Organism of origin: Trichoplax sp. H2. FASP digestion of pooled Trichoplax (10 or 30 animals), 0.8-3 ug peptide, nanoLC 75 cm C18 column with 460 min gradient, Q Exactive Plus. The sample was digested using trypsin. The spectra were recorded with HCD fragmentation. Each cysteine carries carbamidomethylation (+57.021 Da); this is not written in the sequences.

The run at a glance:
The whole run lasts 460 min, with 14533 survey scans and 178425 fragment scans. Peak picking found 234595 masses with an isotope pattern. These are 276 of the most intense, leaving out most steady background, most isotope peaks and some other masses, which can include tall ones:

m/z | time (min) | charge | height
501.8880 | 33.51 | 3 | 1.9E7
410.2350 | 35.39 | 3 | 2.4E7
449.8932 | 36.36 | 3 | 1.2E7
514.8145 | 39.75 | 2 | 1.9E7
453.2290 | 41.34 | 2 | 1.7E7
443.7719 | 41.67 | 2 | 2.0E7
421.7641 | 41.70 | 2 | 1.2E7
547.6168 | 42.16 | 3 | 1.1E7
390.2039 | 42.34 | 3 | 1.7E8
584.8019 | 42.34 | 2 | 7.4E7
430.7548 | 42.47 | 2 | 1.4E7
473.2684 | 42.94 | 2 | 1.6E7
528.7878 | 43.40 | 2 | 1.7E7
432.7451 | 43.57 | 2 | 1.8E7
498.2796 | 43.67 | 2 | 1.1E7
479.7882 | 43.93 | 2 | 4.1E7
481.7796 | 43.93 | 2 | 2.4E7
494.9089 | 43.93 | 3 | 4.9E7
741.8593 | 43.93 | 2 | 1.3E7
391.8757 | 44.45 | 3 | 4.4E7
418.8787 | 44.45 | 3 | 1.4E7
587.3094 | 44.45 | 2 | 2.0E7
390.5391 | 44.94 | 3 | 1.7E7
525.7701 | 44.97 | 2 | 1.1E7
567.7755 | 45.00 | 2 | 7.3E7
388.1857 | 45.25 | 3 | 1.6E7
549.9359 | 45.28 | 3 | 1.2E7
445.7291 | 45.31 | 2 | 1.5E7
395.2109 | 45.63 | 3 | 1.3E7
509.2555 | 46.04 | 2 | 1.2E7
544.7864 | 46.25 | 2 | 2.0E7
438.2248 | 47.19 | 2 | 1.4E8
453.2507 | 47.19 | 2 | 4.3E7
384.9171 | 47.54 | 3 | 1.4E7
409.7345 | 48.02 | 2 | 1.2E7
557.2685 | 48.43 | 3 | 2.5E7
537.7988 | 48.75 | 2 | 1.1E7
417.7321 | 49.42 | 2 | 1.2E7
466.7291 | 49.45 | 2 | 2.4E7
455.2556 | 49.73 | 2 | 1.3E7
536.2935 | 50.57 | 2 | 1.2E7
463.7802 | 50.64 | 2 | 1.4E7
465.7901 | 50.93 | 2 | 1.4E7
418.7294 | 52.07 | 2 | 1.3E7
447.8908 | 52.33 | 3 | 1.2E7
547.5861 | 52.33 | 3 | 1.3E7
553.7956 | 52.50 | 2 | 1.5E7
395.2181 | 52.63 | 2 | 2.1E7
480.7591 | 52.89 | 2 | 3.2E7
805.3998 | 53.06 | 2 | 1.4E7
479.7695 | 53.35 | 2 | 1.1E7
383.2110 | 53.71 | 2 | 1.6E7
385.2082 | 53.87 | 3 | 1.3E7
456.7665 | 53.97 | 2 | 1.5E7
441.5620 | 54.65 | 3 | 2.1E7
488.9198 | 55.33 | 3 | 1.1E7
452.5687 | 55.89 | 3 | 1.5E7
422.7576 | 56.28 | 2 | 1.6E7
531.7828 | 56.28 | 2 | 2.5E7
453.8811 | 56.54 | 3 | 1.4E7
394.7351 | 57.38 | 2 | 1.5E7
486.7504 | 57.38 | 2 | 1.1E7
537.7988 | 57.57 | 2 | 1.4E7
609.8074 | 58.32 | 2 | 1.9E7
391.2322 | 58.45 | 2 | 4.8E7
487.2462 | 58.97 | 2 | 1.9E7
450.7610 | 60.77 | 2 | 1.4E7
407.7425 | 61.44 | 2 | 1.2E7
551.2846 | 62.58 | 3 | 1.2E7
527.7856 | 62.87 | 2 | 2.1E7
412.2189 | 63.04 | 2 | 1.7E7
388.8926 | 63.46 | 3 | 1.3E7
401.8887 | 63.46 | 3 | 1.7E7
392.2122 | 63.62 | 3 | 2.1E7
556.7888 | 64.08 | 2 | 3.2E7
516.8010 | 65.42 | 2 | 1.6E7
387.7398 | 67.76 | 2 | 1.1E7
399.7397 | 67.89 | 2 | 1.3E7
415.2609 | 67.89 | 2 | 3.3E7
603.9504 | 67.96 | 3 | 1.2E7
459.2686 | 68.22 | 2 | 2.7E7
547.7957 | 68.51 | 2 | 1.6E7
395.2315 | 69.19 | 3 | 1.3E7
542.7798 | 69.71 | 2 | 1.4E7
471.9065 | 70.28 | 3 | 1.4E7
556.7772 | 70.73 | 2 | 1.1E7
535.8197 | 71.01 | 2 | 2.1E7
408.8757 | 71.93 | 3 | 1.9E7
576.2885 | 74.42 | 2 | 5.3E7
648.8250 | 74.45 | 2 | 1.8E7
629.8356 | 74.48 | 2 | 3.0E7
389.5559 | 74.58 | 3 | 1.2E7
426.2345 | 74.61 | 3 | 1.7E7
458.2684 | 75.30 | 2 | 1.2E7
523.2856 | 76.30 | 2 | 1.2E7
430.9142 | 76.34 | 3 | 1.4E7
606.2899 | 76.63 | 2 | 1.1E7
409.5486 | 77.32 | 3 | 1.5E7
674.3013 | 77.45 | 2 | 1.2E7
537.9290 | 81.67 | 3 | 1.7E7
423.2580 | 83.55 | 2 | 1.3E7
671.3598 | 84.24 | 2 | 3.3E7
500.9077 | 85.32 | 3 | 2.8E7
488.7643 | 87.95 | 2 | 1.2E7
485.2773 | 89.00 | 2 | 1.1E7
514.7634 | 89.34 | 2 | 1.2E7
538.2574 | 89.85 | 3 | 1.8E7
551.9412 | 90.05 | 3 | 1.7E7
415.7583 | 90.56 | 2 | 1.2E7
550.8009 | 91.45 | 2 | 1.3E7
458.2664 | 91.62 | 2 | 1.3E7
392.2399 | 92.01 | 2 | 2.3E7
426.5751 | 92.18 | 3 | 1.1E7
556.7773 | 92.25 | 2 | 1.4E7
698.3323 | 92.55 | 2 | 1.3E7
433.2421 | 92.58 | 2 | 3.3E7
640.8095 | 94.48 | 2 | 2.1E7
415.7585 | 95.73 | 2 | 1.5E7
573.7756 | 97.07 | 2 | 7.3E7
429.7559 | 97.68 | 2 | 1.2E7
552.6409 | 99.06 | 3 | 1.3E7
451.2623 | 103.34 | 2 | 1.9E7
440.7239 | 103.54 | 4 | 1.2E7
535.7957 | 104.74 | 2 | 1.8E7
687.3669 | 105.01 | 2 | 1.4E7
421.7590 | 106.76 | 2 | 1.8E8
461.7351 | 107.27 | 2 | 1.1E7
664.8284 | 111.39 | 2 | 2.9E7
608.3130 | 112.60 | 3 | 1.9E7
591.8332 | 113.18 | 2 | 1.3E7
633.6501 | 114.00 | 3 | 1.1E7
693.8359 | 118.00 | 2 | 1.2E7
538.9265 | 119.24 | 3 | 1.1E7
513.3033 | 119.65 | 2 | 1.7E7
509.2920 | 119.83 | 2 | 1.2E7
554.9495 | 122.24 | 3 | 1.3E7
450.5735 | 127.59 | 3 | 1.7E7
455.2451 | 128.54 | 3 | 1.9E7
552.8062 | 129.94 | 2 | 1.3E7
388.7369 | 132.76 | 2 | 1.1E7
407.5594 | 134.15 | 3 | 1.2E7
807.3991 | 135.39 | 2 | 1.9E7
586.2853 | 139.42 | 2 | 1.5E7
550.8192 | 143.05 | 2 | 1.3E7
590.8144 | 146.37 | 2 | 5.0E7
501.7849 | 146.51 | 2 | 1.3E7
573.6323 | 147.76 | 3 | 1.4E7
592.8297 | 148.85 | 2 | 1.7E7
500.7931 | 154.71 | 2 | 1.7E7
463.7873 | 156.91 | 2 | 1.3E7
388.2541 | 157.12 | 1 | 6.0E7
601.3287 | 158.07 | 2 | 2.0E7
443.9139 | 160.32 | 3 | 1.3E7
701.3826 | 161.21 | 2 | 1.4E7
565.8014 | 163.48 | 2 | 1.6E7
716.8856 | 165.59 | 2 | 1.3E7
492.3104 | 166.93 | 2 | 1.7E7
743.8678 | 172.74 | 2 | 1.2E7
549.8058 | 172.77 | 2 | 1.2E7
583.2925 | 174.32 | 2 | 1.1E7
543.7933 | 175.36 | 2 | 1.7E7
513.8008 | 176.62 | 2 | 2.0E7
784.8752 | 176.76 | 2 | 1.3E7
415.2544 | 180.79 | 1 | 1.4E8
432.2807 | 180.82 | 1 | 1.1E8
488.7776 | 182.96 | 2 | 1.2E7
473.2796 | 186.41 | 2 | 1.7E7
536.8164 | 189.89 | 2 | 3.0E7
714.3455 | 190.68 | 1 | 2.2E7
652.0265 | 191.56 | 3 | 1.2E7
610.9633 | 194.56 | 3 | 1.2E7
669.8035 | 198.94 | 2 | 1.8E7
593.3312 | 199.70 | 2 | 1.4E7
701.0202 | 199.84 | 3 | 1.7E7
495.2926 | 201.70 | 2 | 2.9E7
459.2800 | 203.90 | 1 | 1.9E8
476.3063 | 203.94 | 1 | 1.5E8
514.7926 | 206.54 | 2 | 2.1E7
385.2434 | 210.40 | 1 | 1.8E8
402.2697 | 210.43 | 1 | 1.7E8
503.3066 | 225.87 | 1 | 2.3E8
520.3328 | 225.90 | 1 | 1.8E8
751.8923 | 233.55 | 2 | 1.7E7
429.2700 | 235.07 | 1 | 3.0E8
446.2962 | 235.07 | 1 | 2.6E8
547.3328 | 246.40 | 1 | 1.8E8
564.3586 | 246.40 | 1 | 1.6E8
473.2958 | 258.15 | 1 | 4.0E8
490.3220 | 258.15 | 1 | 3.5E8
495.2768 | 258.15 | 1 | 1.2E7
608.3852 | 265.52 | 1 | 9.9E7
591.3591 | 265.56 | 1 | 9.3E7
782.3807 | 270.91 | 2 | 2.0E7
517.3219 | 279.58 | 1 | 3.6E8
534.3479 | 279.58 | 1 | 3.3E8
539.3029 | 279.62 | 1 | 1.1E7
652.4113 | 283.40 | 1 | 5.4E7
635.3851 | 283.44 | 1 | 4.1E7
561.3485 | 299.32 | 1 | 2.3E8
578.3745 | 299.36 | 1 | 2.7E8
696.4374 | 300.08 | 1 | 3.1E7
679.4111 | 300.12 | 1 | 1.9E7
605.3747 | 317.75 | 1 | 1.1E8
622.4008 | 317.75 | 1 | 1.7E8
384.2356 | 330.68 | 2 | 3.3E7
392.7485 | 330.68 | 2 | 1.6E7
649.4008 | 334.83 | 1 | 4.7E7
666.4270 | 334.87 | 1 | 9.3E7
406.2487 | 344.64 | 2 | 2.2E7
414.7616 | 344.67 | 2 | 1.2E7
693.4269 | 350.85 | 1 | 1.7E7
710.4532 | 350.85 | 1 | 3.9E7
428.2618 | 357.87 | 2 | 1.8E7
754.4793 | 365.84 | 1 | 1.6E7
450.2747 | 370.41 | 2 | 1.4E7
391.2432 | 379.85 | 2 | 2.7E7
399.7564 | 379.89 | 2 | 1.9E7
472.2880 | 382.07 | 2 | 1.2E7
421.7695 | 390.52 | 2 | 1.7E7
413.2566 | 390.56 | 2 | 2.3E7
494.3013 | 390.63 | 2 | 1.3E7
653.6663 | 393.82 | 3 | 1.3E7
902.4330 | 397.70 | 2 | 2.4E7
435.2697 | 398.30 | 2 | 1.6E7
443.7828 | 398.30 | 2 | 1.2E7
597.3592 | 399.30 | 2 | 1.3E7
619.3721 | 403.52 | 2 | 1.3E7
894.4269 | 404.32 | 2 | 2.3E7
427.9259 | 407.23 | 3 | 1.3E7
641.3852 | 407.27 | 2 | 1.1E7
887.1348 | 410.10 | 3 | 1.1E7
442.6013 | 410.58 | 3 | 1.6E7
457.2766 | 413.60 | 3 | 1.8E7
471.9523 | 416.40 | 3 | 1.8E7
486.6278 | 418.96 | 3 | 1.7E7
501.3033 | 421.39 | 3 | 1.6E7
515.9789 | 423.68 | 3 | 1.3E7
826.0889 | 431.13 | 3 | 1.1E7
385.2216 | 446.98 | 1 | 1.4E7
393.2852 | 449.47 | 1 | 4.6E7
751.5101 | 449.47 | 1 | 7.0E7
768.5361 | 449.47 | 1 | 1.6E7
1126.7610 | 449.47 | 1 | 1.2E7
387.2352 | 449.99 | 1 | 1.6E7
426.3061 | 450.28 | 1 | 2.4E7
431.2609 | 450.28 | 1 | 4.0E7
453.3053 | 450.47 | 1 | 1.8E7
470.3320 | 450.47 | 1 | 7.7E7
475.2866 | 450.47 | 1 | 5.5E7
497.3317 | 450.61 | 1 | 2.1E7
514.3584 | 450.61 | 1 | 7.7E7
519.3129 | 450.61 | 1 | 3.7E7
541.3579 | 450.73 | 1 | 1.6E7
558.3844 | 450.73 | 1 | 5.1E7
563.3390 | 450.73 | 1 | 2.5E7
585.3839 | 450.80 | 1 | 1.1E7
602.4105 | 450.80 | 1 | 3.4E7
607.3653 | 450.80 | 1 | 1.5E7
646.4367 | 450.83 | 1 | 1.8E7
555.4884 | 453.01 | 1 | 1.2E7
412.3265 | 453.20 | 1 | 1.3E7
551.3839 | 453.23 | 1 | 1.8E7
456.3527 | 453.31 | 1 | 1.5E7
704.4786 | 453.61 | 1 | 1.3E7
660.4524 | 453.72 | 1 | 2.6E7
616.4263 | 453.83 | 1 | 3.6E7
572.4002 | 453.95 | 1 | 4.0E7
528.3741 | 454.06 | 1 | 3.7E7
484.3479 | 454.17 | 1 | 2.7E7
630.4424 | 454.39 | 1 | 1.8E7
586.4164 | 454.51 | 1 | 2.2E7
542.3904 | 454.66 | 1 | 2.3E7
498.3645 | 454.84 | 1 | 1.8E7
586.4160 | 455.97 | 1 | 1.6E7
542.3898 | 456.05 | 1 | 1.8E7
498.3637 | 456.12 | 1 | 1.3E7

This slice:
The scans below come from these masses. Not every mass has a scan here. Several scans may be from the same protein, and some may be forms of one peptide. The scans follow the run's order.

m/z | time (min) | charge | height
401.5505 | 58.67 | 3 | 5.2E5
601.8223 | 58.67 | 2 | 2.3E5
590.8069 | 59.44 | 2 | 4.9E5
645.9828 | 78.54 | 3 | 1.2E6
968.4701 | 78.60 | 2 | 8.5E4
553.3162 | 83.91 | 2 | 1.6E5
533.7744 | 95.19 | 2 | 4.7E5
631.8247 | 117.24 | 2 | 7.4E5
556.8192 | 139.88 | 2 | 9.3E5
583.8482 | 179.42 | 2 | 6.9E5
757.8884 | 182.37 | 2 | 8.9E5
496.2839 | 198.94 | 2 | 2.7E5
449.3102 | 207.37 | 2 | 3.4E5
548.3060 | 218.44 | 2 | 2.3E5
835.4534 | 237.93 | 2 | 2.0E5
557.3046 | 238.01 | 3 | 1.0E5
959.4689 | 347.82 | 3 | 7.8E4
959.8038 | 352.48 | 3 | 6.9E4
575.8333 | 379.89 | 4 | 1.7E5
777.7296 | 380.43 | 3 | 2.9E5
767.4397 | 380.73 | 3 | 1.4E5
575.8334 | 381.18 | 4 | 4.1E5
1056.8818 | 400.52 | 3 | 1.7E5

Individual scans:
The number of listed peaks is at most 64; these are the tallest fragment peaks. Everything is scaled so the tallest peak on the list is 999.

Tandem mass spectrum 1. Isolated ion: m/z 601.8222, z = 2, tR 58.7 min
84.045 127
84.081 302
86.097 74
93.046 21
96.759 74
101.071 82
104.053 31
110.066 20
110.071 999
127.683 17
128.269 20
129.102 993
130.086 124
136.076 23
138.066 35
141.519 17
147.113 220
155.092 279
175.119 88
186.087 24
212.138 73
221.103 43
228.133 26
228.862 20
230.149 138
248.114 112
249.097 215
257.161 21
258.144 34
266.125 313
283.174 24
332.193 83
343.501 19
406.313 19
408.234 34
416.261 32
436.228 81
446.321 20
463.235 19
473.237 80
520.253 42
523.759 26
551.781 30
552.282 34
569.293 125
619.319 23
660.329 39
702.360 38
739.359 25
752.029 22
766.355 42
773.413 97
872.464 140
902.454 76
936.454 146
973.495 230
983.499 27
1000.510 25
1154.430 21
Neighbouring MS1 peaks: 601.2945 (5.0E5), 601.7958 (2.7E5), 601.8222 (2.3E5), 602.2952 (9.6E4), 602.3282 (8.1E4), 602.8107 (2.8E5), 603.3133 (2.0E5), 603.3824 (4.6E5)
Labelled peaks:
E-H2O immonium	84.045
K-NH3 immonium	84.081
L/I immonium	86.097
Q immonium	101.071
y1	175.119
b2-H2O	212.138
b2	230.149
b3-H2O	283.174
y3	416.261
y5	660.329
y6	773.413
y7	902.454
y8	973.495
Candidate: TKAELEDQIR
Estimated confidence: 90%
Source protein: K Homology domain-containing protein (TRIADDRAFT_26766, B3S083, Trichoplax adhaerens)

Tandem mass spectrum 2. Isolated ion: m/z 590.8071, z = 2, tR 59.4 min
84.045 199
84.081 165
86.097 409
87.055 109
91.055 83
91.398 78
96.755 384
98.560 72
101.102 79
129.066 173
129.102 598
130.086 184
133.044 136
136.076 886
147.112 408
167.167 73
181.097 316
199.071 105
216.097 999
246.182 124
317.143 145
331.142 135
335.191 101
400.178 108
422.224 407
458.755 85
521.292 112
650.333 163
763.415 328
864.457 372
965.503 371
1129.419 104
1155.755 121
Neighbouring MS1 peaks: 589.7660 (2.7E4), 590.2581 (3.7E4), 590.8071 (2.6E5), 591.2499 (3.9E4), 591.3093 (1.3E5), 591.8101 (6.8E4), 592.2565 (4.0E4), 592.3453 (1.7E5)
Labelled peaks:
E-H2O immonium	84.045
K-NH3 immonium	84.081
L/I immonium	86.097
N immonium	87.055
y1-H2O	129.102
y1-NH3	130.086
y1	147.112
b2-NH3	199.071
b2	216.097
b3	317.143
y3	335.191
b4-H2O	400.178
y4	422.224
y5	521.292
y6	650.333
y7	763.415
y8	864.457
y9	965.503
Candidate: TNTTIEVSSTK
Estimated confidence: 99%
Source protein: K Homology domain-containing protein (TRIADDRAFT_26766, B3S083, Trichoplax adhaerens)

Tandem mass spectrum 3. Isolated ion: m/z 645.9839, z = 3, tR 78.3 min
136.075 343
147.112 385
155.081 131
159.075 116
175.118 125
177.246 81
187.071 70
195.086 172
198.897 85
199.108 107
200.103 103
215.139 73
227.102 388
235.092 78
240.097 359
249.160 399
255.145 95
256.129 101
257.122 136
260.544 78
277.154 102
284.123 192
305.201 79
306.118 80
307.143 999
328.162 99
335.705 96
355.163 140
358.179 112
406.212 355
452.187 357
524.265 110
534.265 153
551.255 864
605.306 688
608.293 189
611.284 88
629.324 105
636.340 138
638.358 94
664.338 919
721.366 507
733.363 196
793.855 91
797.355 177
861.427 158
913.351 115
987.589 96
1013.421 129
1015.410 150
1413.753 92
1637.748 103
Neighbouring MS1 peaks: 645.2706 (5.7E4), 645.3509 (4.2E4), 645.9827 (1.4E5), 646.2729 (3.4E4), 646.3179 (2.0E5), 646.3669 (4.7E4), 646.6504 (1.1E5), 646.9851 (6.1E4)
Labelled peaks:
y1	147.112
int GP	155.081
int GE-CO	159.075
int GE	187.071
b2	195.086
int PE-CO	199.108
int QA	200.103
int PE	227.102
int QQ	257.122
int GPE	284.123
b3-H2O	306.118
y2	307.143
int QQA	328.162
int PEQ	355.163
y3	406.212
b4	452.187
y4	534.265
b5	551.255
y5	605.306
y10^2	608.293
a6	636.340
b6	664.338
b7	721.366
y6	733.363
y7	861.427
Candidate: HGEQVLGPEQQQAQVCK
Estimated confidence: 99%
Source protein: K Homology domain-containing protein (TRIADDRAFT_26766, B3S083, Trichoplax adhaerens)

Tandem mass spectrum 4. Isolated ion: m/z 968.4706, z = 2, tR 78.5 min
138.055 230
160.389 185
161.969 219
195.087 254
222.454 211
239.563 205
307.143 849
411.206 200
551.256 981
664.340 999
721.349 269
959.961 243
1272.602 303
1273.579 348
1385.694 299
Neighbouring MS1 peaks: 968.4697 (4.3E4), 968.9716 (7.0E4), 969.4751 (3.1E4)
Same neutral mass as scan 3, in a different charge state and at about the same time. The peaks in common include scan 3's b2, b5, b6 and y2.
Labelled peaks:
b2	195.087
y2	307.143
b5	551.256
b6	664.340
parent-NH3^2	959.961
y11	1272.602
y12	1385.694
Candidate: HGEQVLGPEQQQAQVCK
Estimated confidence: 90%
Source protein: K Homology domain-containing protein (TRIADDRAFT_26766, B3S083, Trichoplax adhaerens)

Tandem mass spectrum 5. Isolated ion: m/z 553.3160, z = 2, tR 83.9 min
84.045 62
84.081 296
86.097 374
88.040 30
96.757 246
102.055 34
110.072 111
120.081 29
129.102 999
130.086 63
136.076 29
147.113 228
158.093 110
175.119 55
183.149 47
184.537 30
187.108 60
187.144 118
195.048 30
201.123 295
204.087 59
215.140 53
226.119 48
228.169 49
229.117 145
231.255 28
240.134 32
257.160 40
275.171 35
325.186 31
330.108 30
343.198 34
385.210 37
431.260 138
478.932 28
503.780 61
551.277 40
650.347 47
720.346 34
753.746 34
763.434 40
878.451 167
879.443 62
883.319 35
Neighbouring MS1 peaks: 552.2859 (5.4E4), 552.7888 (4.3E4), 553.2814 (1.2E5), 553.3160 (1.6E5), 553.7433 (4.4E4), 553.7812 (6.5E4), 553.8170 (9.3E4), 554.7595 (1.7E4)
Labelled peaks:
E-H2O immonium	84.045
K-NH3 immonium	84.081
L/I immonium	86.097
D immonium	88.040
E immonium	102.055
F immonium	120.081
y1-H2O	129.102
y1-NH3	130.086
y1	147.113
b2	228.169
y2-H2O	257.160
y2	275.171
b3-H2O	325.186
b3	343.198
y8^2	503.780
y4	551.277
y5	650.347
y6	763.434
y7	878.451
Candidate: VKDLVFEQK
Estimated confidence: 99%
Source protein: K Homology domain-containing protein (TRIADDRAFT_26766, B3S083, Trichoplax adhaerens)

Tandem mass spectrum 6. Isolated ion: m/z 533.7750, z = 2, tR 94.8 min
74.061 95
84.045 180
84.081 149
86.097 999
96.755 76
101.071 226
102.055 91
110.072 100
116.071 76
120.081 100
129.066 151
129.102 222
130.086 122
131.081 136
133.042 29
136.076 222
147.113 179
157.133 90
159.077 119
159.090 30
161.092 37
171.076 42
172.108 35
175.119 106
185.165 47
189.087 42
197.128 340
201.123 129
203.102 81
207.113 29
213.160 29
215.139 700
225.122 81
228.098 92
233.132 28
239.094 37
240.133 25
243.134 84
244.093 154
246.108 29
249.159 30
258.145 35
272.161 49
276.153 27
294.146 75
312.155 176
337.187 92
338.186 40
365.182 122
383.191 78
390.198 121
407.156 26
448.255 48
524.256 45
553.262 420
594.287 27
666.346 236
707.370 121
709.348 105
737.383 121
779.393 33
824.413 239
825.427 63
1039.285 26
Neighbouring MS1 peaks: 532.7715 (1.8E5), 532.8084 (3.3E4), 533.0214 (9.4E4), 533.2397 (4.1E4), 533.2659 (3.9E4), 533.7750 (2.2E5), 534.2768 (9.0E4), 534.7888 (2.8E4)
Labelled peaks:
E-H2O immonium	84.045
K-NH3 immonium	84.081
L/I immonium	86.097
a1	102.055
y1-H2O	129.102
y1-NH3	130.086
int SA-CO	131.081
Y immonium	136.076
y1	147.113
int SA	159.077
int IS	201.123
a2	215.139
b2-H2O	225.122
b2	243.134
int NE	244.093
y2-H2O	258.145
int ISA	272.161
y2	276.153
b3-H2O	312.155
b4-H2O	383.191
y3	390.198
int YNE	407.156
y4	553.262
y5	666.346
y6	737.383
y7	824.413
Candidate: EISAIYNEK
Estimated confidence: 99%
Source protein: K Homology domain-containing protein (TRIADDRAFT_26766, B3S083, Trichoplax adhaerens)

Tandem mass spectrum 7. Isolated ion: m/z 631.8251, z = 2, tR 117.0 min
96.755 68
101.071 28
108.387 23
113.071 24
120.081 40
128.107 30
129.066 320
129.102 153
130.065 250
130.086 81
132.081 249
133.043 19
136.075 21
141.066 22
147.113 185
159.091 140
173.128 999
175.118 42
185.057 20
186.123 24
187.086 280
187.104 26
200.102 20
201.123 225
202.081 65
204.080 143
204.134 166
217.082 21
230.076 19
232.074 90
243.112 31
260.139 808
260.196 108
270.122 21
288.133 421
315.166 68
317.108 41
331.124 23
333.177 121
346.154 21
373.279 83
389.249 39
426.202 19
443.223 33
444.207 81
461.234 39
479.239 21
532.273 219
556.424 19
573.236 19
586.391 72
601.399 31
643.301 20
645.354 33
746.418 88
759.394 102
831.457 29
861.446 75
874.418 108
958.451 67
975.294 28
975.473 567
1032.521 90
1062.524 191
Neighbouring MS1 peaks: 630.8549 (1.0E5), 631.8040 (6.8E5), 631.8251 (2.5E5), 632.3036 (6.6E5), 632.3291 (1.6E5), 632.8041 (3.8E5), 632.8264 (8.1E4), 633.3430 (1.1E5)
Labelled peaks:
y1-H2O	129.102
y1-NH3	130.086
C(cam) immonium	133.043
y1	147.113
a2	173.128
b2	201.123
y2	260.196
int ISN	315.166
int SND	317.108
y3	373.279
y9-H2O^2	479.239
y6	586.391
y7	746.418
y8	861.446
y9-NH3	958.451
y10	1062.524
Candidate: SISNDCGGVIIK
Estimated confidence: 99%
Source protein: K Homology domain-containing protein (TRIADDRAFT_26766, B3S083, Trichoplax adhaerens)
Looks chimeric with: TWTDNIAQEGK [z=2] - y2 204.134, b2 288.133, y3 333.177, y4 461.234, y5 532.273, y6 645.354, y7 759.394, y8 874.418, y9 975.473

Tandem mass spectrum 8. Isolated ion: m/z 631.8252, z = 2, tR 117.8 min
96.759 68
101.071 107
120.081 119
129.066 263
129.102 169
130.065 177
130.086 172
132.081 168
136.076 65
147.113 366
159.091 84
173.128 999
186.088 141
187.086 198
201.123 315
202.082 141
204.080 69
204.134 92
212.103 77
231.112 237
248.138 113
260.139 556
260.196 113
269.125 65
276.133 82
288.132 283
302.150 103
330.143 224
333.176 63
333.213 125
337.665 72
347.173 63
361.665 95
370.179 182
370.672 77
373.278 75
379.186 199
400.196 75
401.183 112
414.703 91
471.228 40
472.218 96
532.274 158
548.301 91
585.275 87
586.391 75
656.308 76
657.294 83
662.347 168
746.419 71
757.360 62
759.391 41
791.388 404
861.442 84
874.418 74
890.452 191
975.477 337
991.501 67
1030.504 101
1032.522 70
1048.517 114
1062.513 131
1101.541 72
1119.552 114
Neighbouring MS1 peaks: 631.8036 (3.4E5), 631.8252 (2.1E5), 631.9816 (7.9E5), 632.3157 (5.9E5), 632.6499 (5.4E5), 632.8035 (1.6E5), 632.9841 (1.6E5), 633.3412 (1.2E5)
Same precursor as scan 7. Shared peaks include that scan's b2, y1, y2, y3, y6, y7, y8 and y10.
Labelled peaks:
y1-H2O	129.102
y1-NH3	130.086
y1	147.113
a2	173.128
b2	201.123
y2	260.196
y3	373.278
y6	586.391
y7	746.419
y8	861.442
y9	975.477
y10	1062.513
Candidate: SISNDCGGVIIK
Estimated confidence: 99%
Source protein: K Homology domain-containing protein (TRIADDRAFT_26766, B3S083, Trichoplax adhaerens)
Looks chimeric with: TWTDNIAQEGK [z=2] - y2 204.134, b2 288.132, y3 333.176, y5 532.274, y7 759.391, y8 874.418

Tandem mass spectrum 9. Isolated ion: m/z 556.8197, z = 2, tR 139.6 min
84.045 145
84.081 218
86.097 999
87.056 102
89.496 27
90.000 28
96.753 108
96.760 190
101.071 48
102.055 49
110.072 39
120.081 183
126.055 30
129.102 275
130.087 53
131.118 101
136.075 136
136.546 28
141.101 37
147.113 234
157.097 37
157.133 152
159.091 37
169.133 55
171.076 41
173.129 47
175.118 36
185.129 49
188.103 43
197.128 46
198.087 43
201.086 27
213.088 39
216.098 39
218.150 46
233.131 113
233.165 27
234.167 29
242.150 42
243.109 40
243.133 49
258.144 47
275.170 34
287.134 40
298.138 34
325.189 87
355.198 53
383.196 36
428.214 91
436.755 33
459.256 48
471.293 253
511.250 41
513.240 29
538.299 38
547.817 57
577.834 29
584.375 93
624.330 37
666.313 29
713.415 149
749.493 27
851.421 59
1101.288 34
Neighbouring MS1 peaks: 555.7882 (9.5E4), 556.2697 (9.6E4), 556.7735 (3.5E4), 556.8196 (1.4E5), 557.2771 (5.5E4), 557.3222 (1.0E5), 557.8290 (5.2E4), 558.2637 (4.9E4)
Labelled peaks:
E-H2O immonium	84.045
K-NH3 immonium	84.081
L/I immonium	86.097
a1	101.071
E immonium	102.055
y1-H2O	129.102
y1-NH3	130.087
y1	147.113
int AI-CO	157.133
int PV-CO	169.133
int AI	185.129
a2	188.103
int PV	197.128
b2-H2O	198.087
b2	216.098
int IE	243.133
y2-NH3	258.144
y2	275.170
b3	287.134
int PVQ	325.189
b4-NH3	383.196
y4	471.293
b5-H2O	511.250
parent-H2O^2	547.817
y5	584.375
b6-H2O	624.330
y6	713.415
Candidate: QSAIELPVQK
Estimated confidence: 99%
Source protein: K Homology domain-containing protein (TRIADDRAFT_26766, B3S083, Trichoplax adhaerens)

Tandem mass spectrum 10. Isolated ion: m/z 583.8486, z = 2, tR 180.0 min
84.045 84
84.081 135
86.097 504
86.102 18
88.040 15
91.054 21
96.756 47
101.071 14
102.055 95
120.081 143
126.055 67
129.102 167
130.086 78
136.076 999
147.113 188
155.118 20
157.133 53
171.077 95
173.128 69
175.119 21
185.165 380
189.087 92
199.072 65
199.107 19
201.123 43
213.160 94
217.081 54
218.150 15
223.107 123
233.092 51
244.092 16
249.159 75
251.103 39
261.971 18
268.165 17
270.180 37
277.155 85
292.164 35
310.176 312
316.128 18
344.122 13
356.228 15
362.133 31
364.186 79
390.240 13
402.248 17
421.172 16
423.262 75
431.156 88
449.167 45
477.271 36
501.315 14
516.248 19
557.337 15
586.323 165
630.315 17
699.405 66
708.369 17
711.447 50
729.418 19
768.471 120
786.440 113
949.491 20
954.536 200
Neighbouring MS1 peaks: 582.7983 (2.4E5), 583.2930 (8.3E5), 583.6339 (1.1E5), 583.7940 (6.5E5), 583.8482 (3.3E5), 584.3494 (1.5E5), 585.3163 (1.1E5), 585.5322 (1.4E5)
Labelled peaks:
E-H2O immonium	84.045
L/I immonium	86.097
E immonium	102.055
y1	175.119
a2	185.165
b2	213.160
int GEG	244.092
int GPI	268.165
b3	270.180
y6^2	356.228
y3	402.248
y4	501.315
y6	711.447
y7	768.471
y9	954.536
Candidate: VIGEGPIVNIR
Estimated confidence: 99%
Source protein: K Homology domain-containing protein (TRIADDRAFT_26766, B3S083, Trichoplax adhaerens)
Looks chimeric with: ESYSIYIYK [z=2] - y1 147.113, b2 217.081, y2 310.176, y3 423.262, y4 586.323, y5 699.405, y6 786.440

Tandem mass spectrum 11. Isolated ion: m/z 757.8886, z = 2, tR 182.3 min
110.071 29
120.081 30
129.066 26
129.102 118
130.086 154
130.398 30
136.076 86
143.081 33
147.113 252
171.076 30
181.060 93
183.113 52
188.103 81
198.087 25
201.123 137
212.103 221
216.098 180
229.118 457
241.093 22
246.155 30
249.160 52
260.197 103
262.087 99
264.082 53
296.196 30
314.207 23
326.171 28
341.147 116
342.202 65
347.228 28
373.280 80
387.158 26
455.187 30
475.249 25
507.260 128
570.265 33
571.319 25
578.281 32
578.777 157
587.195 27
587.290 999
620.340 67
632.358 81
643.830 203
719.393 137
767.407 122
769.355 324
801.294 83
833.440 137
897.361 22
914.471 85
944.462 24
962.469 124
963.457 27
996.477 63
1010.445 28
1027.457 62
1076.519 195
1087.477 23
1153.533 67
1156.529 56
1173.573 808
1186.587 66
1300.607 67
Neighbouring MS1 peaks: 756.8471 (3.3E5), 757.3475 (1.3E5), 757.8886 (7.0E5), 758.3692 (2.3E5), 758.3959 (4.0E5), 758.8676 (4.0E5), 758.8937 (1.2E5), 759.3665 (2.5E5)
Labelled peaks:
y1-H2O	129.102
y1-NH3	130.086
y1	147.113
a2	201.123
int PN	212.103
b2	229.118
y2	260.197
a3	314.207
int DIP	326.171
int PNE	341.147
b3	342.202
y3	373.280
int PNEN	455.187
y11-H2O^2	578.281
y11-NH3^2	578.777
y11^2	587.290
y6	632.358
y12^2	643.830
y7	719.393
y8	833.440
y9-H2O	944.462
y9	962.469
b10-NH3	1010.445
b10	1027.457
y10	1076.519
y11	1173.573
Candidate: IDIPNENSGSDIIK
Estimated confidence: 99%
Source protein: K Homology domain-containing protein (TRIADDRAFT_26766, B3S083, Trichoplax adhaerens)
Looks chimeric with: NTNGSQFFICTVK [z=2] - b2 216.098, y3 347.228, b4 387.158, y4 507.260, y5 620.340, y6 767.407, y10 1186.587

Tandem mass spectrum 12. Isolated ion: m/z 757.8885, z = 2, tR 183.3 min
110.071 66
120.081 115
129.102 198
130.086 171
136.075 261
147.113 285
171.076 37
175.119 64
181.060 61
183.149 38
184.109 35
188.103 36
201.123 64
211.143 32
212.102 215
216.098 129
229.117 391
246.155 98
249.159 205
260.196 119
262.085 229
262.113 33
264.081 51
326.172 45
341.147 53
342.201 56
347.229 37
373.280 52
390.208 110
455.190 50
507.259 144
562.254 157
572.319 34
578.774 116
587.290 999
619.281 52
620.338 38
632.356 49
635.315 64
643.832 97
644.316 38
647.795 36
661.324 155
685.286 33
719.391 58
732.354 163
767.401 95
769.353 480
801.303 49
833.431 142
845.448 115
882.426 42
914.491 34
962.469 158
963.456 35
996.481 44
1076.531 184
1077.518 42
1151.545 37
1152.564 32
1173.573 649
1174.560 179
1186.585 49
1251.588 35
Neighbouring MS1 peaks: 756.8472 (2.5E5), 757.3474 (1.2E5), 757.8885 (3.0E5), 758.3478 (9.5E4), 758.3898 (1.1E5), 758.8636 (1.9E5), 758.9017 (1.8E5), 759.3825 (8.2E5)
The same precursor as scan 11. Shared peaks include that scan's y3, y6, y7, y8, y9, y11, y11^2 and y12^2.
Labelled peaks:
y1-H2O	129.102
y1-NH3	130.086
y1	147.113
int IP-CO	183.149
int PN-CO	184.109
a2	201.123
int IP	211.143
int PN	212.102
b2	229.117
y2	260.196
int DIP	326.172
int PNE	341.147
b3	342.201
y3	373.280
int PNEN	455.190
y11-NH3^2	578.774
y11^2	587.290
y6	632.356
y12-NH3^2	635.315
y12^2	643.832
y7	719.391
y8	833.431
y9	962.469
y11	1173.573
Candidate: IDIPNENSGSDIIK
Estimated confidence: 99%
Source protein: K Homology domain-containing protein (TRIADDRAFT_26766, B3S083, Trichoplax adhaerens)

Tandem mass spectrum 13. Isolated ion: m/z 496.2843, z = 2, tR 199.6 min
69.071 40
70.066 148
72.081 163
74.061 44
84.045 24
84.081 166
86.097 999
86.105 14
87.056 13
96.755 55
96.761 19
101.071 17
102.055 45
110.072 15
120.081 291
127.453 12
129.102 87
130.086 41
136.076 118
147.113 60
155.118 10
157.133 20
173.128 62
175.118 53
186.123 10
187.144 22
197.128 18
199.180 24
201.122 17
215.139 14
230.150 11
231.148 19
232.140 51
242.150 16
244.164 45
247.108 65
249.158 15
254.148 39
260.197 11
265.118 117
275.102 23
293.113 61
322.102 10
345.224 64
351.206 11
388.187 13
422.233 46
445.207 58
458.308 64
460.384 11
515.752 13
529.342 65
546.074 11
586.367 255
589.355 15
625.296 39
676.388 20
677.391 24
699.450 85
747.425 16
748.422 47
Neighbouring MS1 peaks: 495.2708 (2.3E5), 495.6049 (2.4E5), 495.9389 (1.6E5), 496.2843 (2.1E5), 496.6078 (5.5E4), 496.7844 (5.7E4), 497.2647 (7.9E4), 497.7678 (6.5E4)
Labelled peaks:
E-H2O immonium	84.045
L/I immonium	86.097
a1	102.055
Y immonium	136.076
y1	175.118
y2	232.140
int LGA	242.150
a2	265.118
b2-H2O	275.102
b2	293.113
y3	345.224
b3-H2O	388.187
b4-H2O	445.207
y4	458.308
y5	529.342
y6	586.367
y7	699.450
Candidate: EYLGAILGR
Estimated confidence: 99%
Source protein: K Homology domain-containing protein (TRIADDRAFT_26766, B3S083, Trichoplax adhaerens)
Looks chimeric with: KYDAFIASESLIK [z=3] - y1 147.113, y2 260.197, y5 589.355, b5 625.296, y6 676.388, y7 747.425

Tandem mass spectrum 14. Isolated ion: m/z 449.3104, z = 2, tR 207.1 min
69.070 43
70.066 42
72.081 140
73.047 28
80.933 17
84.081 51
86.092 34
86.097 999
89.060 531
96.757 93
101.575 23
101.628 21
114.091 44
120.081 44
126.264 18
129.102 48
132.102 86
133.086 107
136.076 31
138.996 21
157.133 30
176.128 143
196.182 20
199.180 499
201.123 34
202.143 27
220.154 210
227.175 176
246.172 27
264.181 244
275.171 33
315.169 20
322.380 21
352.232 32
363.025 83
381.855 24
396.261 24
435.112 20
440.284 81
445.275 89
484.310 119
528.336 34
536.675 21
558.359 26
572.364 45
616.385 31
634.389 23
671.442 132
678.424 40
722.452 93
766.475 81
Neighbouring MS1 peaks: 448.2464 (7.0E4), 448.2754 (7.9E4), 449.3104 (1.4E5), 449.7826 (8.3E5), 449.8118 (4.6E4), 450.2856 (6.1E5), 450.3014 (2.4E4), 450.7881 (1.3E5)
Labelled peaks:
K-NH3 immonium	84.081
L/I immonium	86.097
y1-H2O	129.102
a2	199.180
b2	227.175
y2	275.171
y4	445.275
y5	558.359
y6	671.442
Candidate: LILIGLQK
Estimated confidence: 60%
Source protein: K Homology domain-containing protein (TRIADDRAFT_26766, B3S083, Trichoplax adhaerens), if the peptide is right

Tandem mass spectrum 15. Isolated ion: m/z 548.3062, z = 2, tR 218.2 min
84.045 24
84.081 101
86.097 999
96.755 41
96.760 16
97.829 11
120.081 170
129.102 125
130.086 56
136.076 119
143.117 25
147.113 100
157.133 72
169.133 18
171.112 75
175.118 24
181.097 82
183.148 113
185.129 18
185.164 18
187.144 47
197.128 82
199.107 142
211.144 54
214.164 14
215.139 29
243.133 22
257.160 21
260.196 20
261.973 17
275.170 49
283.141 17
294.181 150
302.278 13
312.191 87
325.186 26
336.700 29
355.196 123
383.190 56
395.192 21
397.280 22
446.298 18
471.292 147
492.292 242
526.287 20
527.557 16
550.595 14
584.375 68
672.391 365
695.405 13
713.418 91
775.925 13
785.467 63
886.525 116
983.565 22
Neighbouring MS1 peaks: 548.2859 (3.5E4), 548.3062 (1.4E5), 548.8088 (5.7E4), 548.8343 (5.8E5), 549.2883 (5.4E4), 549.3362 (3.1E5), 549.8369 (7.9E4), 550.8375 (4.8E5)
Compared with scan 9, this peptide measures about 17.03 Da lighter. Recurring here: scan 9's y1, y2, y4, y5 and y6.
Labelled peaks:
a1	84.045
K-NH3 immonium	84.081
L/I immonium	86.097
y1-H2O	129.102
y1-NH3	130.086
y1	147.113
y2-H2O	257.160
y2	275.170
int PVQ	325.186
a4	355.196
b4	383.190
y4	471.292
y5	584.375
y6-H2O	695.405
y6	713.418
Candidate: (-17.03)-QSAIELPVQK
Estimated confidence: 99%
Source protein: K Homology domain-containing protein (TRIADDRAFT_26766, B3S083, Trichoplax adhaerens)
Looks chimeric with: LPTLPESVLK [z=2] - b2 211.144, y2 260.196, b3 312.191, y4 446.298, y6 672.391, y8 886.525

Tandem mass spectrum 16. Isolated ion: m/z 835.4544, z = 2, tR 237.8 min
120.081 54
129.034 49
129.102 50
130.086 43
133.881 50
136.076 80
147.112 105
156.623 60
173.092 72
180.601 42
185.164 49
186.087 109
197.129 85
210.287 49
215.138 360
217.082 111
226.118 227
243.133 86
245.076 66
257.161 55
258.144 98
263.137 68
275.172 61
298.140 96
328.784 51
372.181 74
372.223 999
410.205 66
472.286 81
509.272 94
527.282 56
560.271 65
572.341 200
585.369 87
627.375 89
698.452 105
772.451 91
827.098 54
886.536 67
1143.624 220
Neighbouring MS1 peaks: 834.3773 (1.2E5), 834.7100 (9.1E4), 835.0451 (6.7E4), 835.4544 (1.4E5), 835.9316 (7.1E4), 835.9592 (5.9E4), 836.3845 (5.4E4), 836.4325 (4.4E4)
Labelled peaks:
y1-H2O	129.102
y1-NH3	130.086
y1	147.112
int AN	186.087
a2	215.138
int PQ	226.118
b2	243.133
y2-H2O	257.161
y2-NH3	258.144
y2	275.172
y3	372.223
b4-H2O	410.205
b5-H2O	509.272
b5	527.282
y5	572.341
y7	772.451
y10	1143.624
Candidate: ELANVEEITVSIPQK
Estimated confidence: 99%
Source protein: K Homology domain-containing protein (TRIADDRAFT_26766, B3S083, Trichoplax adhaerens)

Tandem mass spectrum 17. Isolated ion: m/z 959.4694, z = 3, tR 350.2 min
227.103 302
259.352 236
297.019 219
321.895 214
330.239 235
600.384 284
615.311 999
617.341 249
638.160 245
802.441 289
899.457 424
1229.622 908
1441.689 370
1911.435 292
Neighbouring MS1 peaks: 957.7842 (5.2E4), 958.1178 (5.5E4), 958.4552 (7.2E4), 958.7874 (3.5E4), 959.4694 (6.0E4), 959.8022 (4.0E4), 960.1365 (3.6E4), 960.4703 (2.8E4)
Labelled peaks:
int PE	227.103
y5	600.384
y11^2	615.311
y7	802.441
y8-H2O	899.457
y11	1229.622
y13	1441.689
Candidate: EISAAYPEISINFPDPQSDSDVVQVR
Estimated confidence: 60%
Source protein: K Homology domain-containing protein (TRIADDRAFT_26766, B3S083, Trichoplax adhaerens), if the peptide is right

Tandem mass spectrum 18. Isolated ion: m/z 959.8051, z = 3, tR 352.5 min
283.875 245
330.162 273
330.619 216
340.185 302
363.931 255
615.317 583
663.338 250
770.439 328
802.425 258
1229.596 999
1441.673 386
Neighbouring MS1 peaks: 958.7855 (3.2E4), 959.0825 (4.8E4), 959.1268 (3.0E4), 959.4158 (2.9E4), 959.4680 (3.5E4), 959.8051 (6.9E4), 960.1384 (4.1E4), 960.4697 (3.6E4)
Labelled peaks:
b3	330.162
int PEI	340.185
y11^2	615.317
y11	1229.596
y13	1441.673
Candidate: EISAAYPEISINFPDPQSDSDVVQVR isolated at M+1
Estimated confidence: 60%
Source protein: K Homology domain-containing protein (TRIADDRAFT_26766, B3S083, Trichoplax adhaerens), if the peptide is right

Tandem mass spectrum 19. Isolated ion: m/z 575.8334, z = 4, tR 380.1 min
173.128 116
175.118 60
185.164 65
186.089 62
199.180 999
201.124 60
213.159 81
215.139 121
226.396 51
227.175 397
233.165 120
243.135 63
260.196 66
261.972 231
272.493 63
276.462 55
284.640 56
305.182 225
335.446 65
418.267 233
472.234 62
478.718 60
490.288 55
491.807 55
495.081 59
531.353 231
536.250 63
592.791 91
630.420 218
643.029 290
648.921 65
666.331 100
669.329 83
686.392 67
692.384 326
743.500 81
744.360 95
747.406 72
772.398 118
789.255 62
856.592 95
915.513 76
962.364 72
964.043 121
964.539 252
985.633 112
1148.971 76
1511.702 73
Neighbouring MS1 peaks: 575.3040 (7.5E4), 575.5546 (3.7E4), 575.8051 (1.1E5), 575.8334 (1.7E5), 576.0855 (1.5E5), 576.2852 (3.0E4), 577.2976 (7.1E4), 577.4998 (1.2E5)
Labelled peaks:
int IV-CO	185.164
a2	199.180
y4-NH3^2	201.124
int IV	213.159
int EL-CO	215.139
b2	227.175
int EL	243.135
y3	305.182
y4	418.267
y5	531.353
y6	630.420
y17^3	643.029
y7	743.500
y8	856.592
y16^2	915.513
y17^2	964.043
y17^2+i	964.539
y9	985.633
Candidate: IIFPTQKDEDKELIVIIGTK
Estimated confidence: 99%
Source protein: K Homology domain-containing protein (TRIADDRAFT_26766, B3S083, Trichoplax adhaerens)

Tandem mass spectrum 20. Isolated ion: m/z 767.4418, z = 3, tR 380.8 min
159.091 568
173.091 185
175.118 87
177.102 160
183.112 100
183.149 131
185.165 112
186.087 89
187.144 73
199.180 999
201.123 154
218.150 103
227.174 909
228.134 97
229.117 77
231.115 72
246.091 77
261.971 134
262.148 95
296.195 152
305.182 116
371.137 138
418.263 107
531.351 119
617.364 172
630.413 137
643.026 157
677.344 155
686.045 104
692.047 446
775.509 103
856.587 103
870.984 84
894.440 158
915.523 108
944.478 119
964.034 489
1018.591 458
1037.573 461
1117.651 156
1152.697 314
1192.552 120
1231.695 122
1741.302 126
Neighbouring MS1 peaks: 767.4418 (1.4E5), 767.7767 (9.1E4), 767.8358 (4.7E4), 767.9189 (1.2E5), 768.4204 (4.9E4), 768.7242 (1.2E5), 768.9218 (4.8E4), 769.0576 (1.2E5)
Same neutral mass as scan 19, at another charge. The peaks in common include scan 19's y3, y4, y5, y6, y8, y16^2, y17^2 and y17^3.
Labelled peaks:
a2	199.180
y4-NH3^2	201.123
b2	227.174
y3	305.182
y4	418.263
y5	531.351
y6	630.413
y17^3	643.026
y18^3	692.047
y8	856.587
y16^2	915.523
y17^2	964.034
y18^2	1037.573
Candidate: IIFPTQKDEDKELIVIIGTK
Estimated confidence: 90%
Source protein: K Homology domain-containing protein (TRIADDRAFT_26766, B3S083, Trichoplax adhaerens)

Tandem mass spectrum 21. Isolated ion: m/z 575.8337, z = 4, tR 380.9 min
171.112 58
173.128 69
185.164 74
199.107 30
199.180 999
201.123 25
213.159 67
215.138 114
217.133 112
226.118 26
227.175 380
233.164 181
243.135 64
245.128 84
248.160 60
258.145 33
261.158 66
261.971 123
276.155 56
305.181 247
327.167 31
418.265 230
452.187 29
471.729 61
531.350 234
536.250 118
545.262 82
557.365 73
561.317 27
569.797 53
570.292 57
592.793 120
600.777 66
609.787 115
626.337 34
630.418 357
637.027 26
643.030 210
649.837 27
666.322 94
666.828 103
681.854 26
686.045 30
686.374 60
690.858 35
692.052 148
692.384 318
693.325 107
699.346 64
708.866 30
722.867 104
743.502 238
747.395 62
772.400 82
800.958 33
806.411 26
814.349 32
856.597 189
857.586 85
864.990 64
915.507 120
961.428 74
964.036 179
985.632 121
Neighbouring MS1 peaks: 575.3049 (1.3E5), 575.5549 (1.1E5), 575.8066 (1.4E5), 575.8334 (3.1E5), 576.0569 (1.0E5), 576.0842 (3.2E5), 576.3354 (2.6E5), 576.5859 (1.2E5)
Same precursor as scan 19. The peaks in common include that scan's y4, y5, y6, y7, y9, y16^2, y17^2 and y17^3.
Labelled peaks:
int IG	171.112
int IV-CO	185.164
int PT	199.107
a2	199.180
y4-NH3^2	201.123
int IV	213.159
int EL-CO	215.138
int FP-CO	217.133
b2	227.175
int IF-CO	233.164
int EL	243.135
int FP	245.128
y2	248.160
int KE	258.145
int IF	261.158
y3	305.181
int PTQ	327.167
y4	418.265
y5	531.350
y10^2	557.365
int PTQKD	570.292
y6	630.418
y17^3	643.030
b11-NH3^2	649.837
y18^3	692.052
y18^3+i	692.384
b12^2	722.867
y7	743.502
y14^2	800.958
y15^2	864.990
y16^2	915.507
y17^2	964.036
y9	985.632
Candidate: IIFPTQKDEDKELIVIIGTK
Estimated confidence: 99%
Source protein: K Homology domain-containing protein (TRIADDRAFT_26766, B3S083, Trichoplax adhaerens)

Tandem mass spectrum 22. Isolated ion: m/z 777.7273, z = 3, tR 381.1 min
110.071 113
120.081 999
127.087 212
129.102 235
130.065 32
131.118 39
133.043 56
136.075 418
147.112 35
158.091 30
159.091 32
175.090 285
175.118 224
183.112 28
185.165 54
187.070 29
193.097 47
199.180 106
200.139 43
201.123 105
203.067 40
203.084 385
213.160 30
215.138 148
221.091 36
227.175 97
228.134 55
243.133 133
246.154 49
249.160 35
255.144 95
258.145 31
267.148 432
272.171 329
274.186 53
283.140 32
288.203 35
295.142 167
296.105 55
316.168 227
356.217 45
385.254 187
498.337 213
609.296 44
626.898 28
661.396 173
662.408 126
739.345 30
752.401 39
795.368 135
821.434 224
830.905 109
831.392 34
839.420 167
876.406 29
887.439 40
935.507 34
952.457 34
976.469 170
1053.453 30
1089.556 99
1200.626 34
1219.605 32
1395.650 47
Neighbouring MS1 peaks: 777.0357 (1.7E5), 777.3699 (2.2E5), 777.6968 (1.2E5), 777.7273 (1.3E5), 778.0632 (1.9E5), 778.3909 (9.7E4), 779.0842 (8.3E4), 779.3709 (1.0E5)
Labelled peaks:
H immonium	110.071
F immonium	120.081
y1-NH3	158.091
a2	175.090
y1	175.118
b2	203.084
y2	274.186
b3	316.168
int LLE	356.217
y6	752.401
y13^2	795.368
y14^2	830.905
y7	839.420
y15^2	887.439
y8	976.469
y9	1089.556
Candidate: AMLLEIANEQELHSFTTEVR
Estimated confidence: 99%
Source protein: K Homology domain-containing protein (TRIADDRAFT_26766, B3S083, Trichoplax adhaerens)

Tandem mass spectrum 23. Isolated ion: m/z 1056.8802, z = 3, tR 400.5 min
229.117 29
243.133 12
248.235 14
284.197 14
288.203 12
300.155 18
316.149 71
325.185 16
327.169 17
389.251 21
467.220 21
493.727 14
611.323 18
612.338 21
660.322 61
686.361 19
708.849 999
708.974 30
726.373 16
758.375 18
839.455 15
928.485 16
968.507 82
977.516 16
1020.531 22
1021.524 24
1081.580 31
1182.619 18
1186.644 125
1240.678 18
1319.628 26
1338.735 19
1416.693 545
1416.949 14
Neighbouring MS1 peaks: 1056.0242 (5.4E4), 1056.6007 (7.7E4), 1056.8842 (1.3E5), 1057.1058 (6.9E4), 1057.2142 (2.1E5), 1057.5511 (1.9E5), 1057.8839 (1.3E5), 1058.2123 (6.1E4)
Labelled peaks:
int VE	229.117
int EI	243.133
y2	288.203
int SVE	316.149
y3	389.251
b5-NH3	467.220
y12^2	660.322
y13^2	708.849
b7	726.373
y14^2	758.375
b8	839.455
b9	968.507
y9	1020.531
b10	1081.580
b11	1182.619
y12	1319.628
b13	1338.735
y13	1416.693
Candidate: GQGLQEILELTGVSVEVPPSDSNSETITLR
Estimated confidence: 90%
Source protein: K Homology domain-containing protein (TRIADDRAFT_26766, B3S083, Trichoplax adhaerens)

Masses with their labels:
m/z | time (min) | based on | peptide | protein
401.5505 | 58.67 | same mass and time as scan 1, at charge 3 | TKAELEDQIR | K Homology domain-containing protein (B3S083)
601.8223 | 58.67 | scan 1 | TKAELEDQIR | K Homology domain-containing protein (B3S083)
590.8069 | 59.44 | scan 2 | TNTTIEVSSTK | K Homology domain-containing protein (B3S083)
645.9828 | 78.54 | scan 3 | HGEQVLGPEQQQAQVCK | K Homology domain-containing protein (B3S083)
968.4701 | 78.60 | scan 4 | HGEQVLGPEQQQAQVCK | K Homology domain-containing protein (B3S083)
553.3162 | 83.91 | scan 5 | VKDLVFEQK | K Homology domain-containing protein (B3S083)
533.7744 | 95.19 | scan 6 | EISAIYNEK | K Homology domain-containing protein (B3S083)
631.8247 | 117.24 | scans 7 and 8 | SISNDCGGVIIK | K Homology domain-containing protein (B3S083)
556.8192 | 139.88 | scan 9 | QSAIELPVQK | K Homology domain-containing protein (B3S083)
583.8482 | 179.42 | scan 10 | VIGEGPIVNIR | K Homology domain-containing protein (B3S083)
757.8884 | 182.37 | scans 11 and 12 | IDIPNENSGSDIIK | K Homology domain-containing protein (B3S083)
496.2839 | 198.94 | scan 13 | EYLGAILGR | K Homology domain-containing protein (B3S083)
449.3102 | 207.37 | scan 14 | LILIGLQK (uncertain) | K Homology domain-containing protein (B3S083), if the peptide is right
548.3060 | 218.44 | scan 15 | (-17.03)-QSAIELPVQK | K Homology domain-containing protein (B3S083)
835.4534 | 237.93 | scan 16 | ELANVEEITVSIPQK | K Homology domain-containing protein (B3S083)
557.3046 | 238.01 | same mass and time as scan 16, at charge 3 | ELANVEEITVSIPQK | K Homology domain-containing protein (B3S083)
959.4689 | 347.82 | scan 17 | EISAAYPEISINFPDPQSDSDVVQVR (uncertain) | K Homology domain-containing protein (B3S083), if the peptide is right
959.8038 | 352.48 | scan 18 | EISAAYPEISINFPDPQSDSDVVQVR isolated at M+1 (uncertain) | K Homology domain-containing protein (B3S083), if the peptide is right
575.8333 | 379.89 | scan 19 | IIFPTQKDEDKELIVIIGTK | K Homology domain-containing protein (B3S083)
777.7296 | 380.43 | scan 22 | AMLLEIANEQELHSFTTEVR | K Homology domain-containing protein (B3S083)
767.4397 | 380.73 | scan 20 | IIFPTQKDEDKELIVIIGTK | K Homology domain-containing protein (B3S083)
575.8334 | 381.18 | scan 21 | IIFPTQKDEDKELIVIIGTK | K Homology domain-containing protein (B3S083)
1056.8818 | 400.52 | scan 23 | GQGLQEILELTGVSVEVPPSDSNSETITLR | K Homology domain-containing protein (B3S083)

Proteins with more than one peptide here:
- Scans 1, 2, 3, 4, 5, 6, 7, 8, 9, 10, 11, 12, 13, 15, 16, 19, 20, 21, 22 and 23: 14 peptides of K Homology domain-containing protein (TRIADDRAFT_26766, B3S083, Trichoplax adhaerens). These scans cover residues 66-82, 88-98, 127-145, 163-173, 259-267, 291-320, 484-492, 590-603, 624-638, 653-664, 689-708, 736-755 and 761-770 of its 1244 residues. Scans 14, 17 and 18 may belong here too.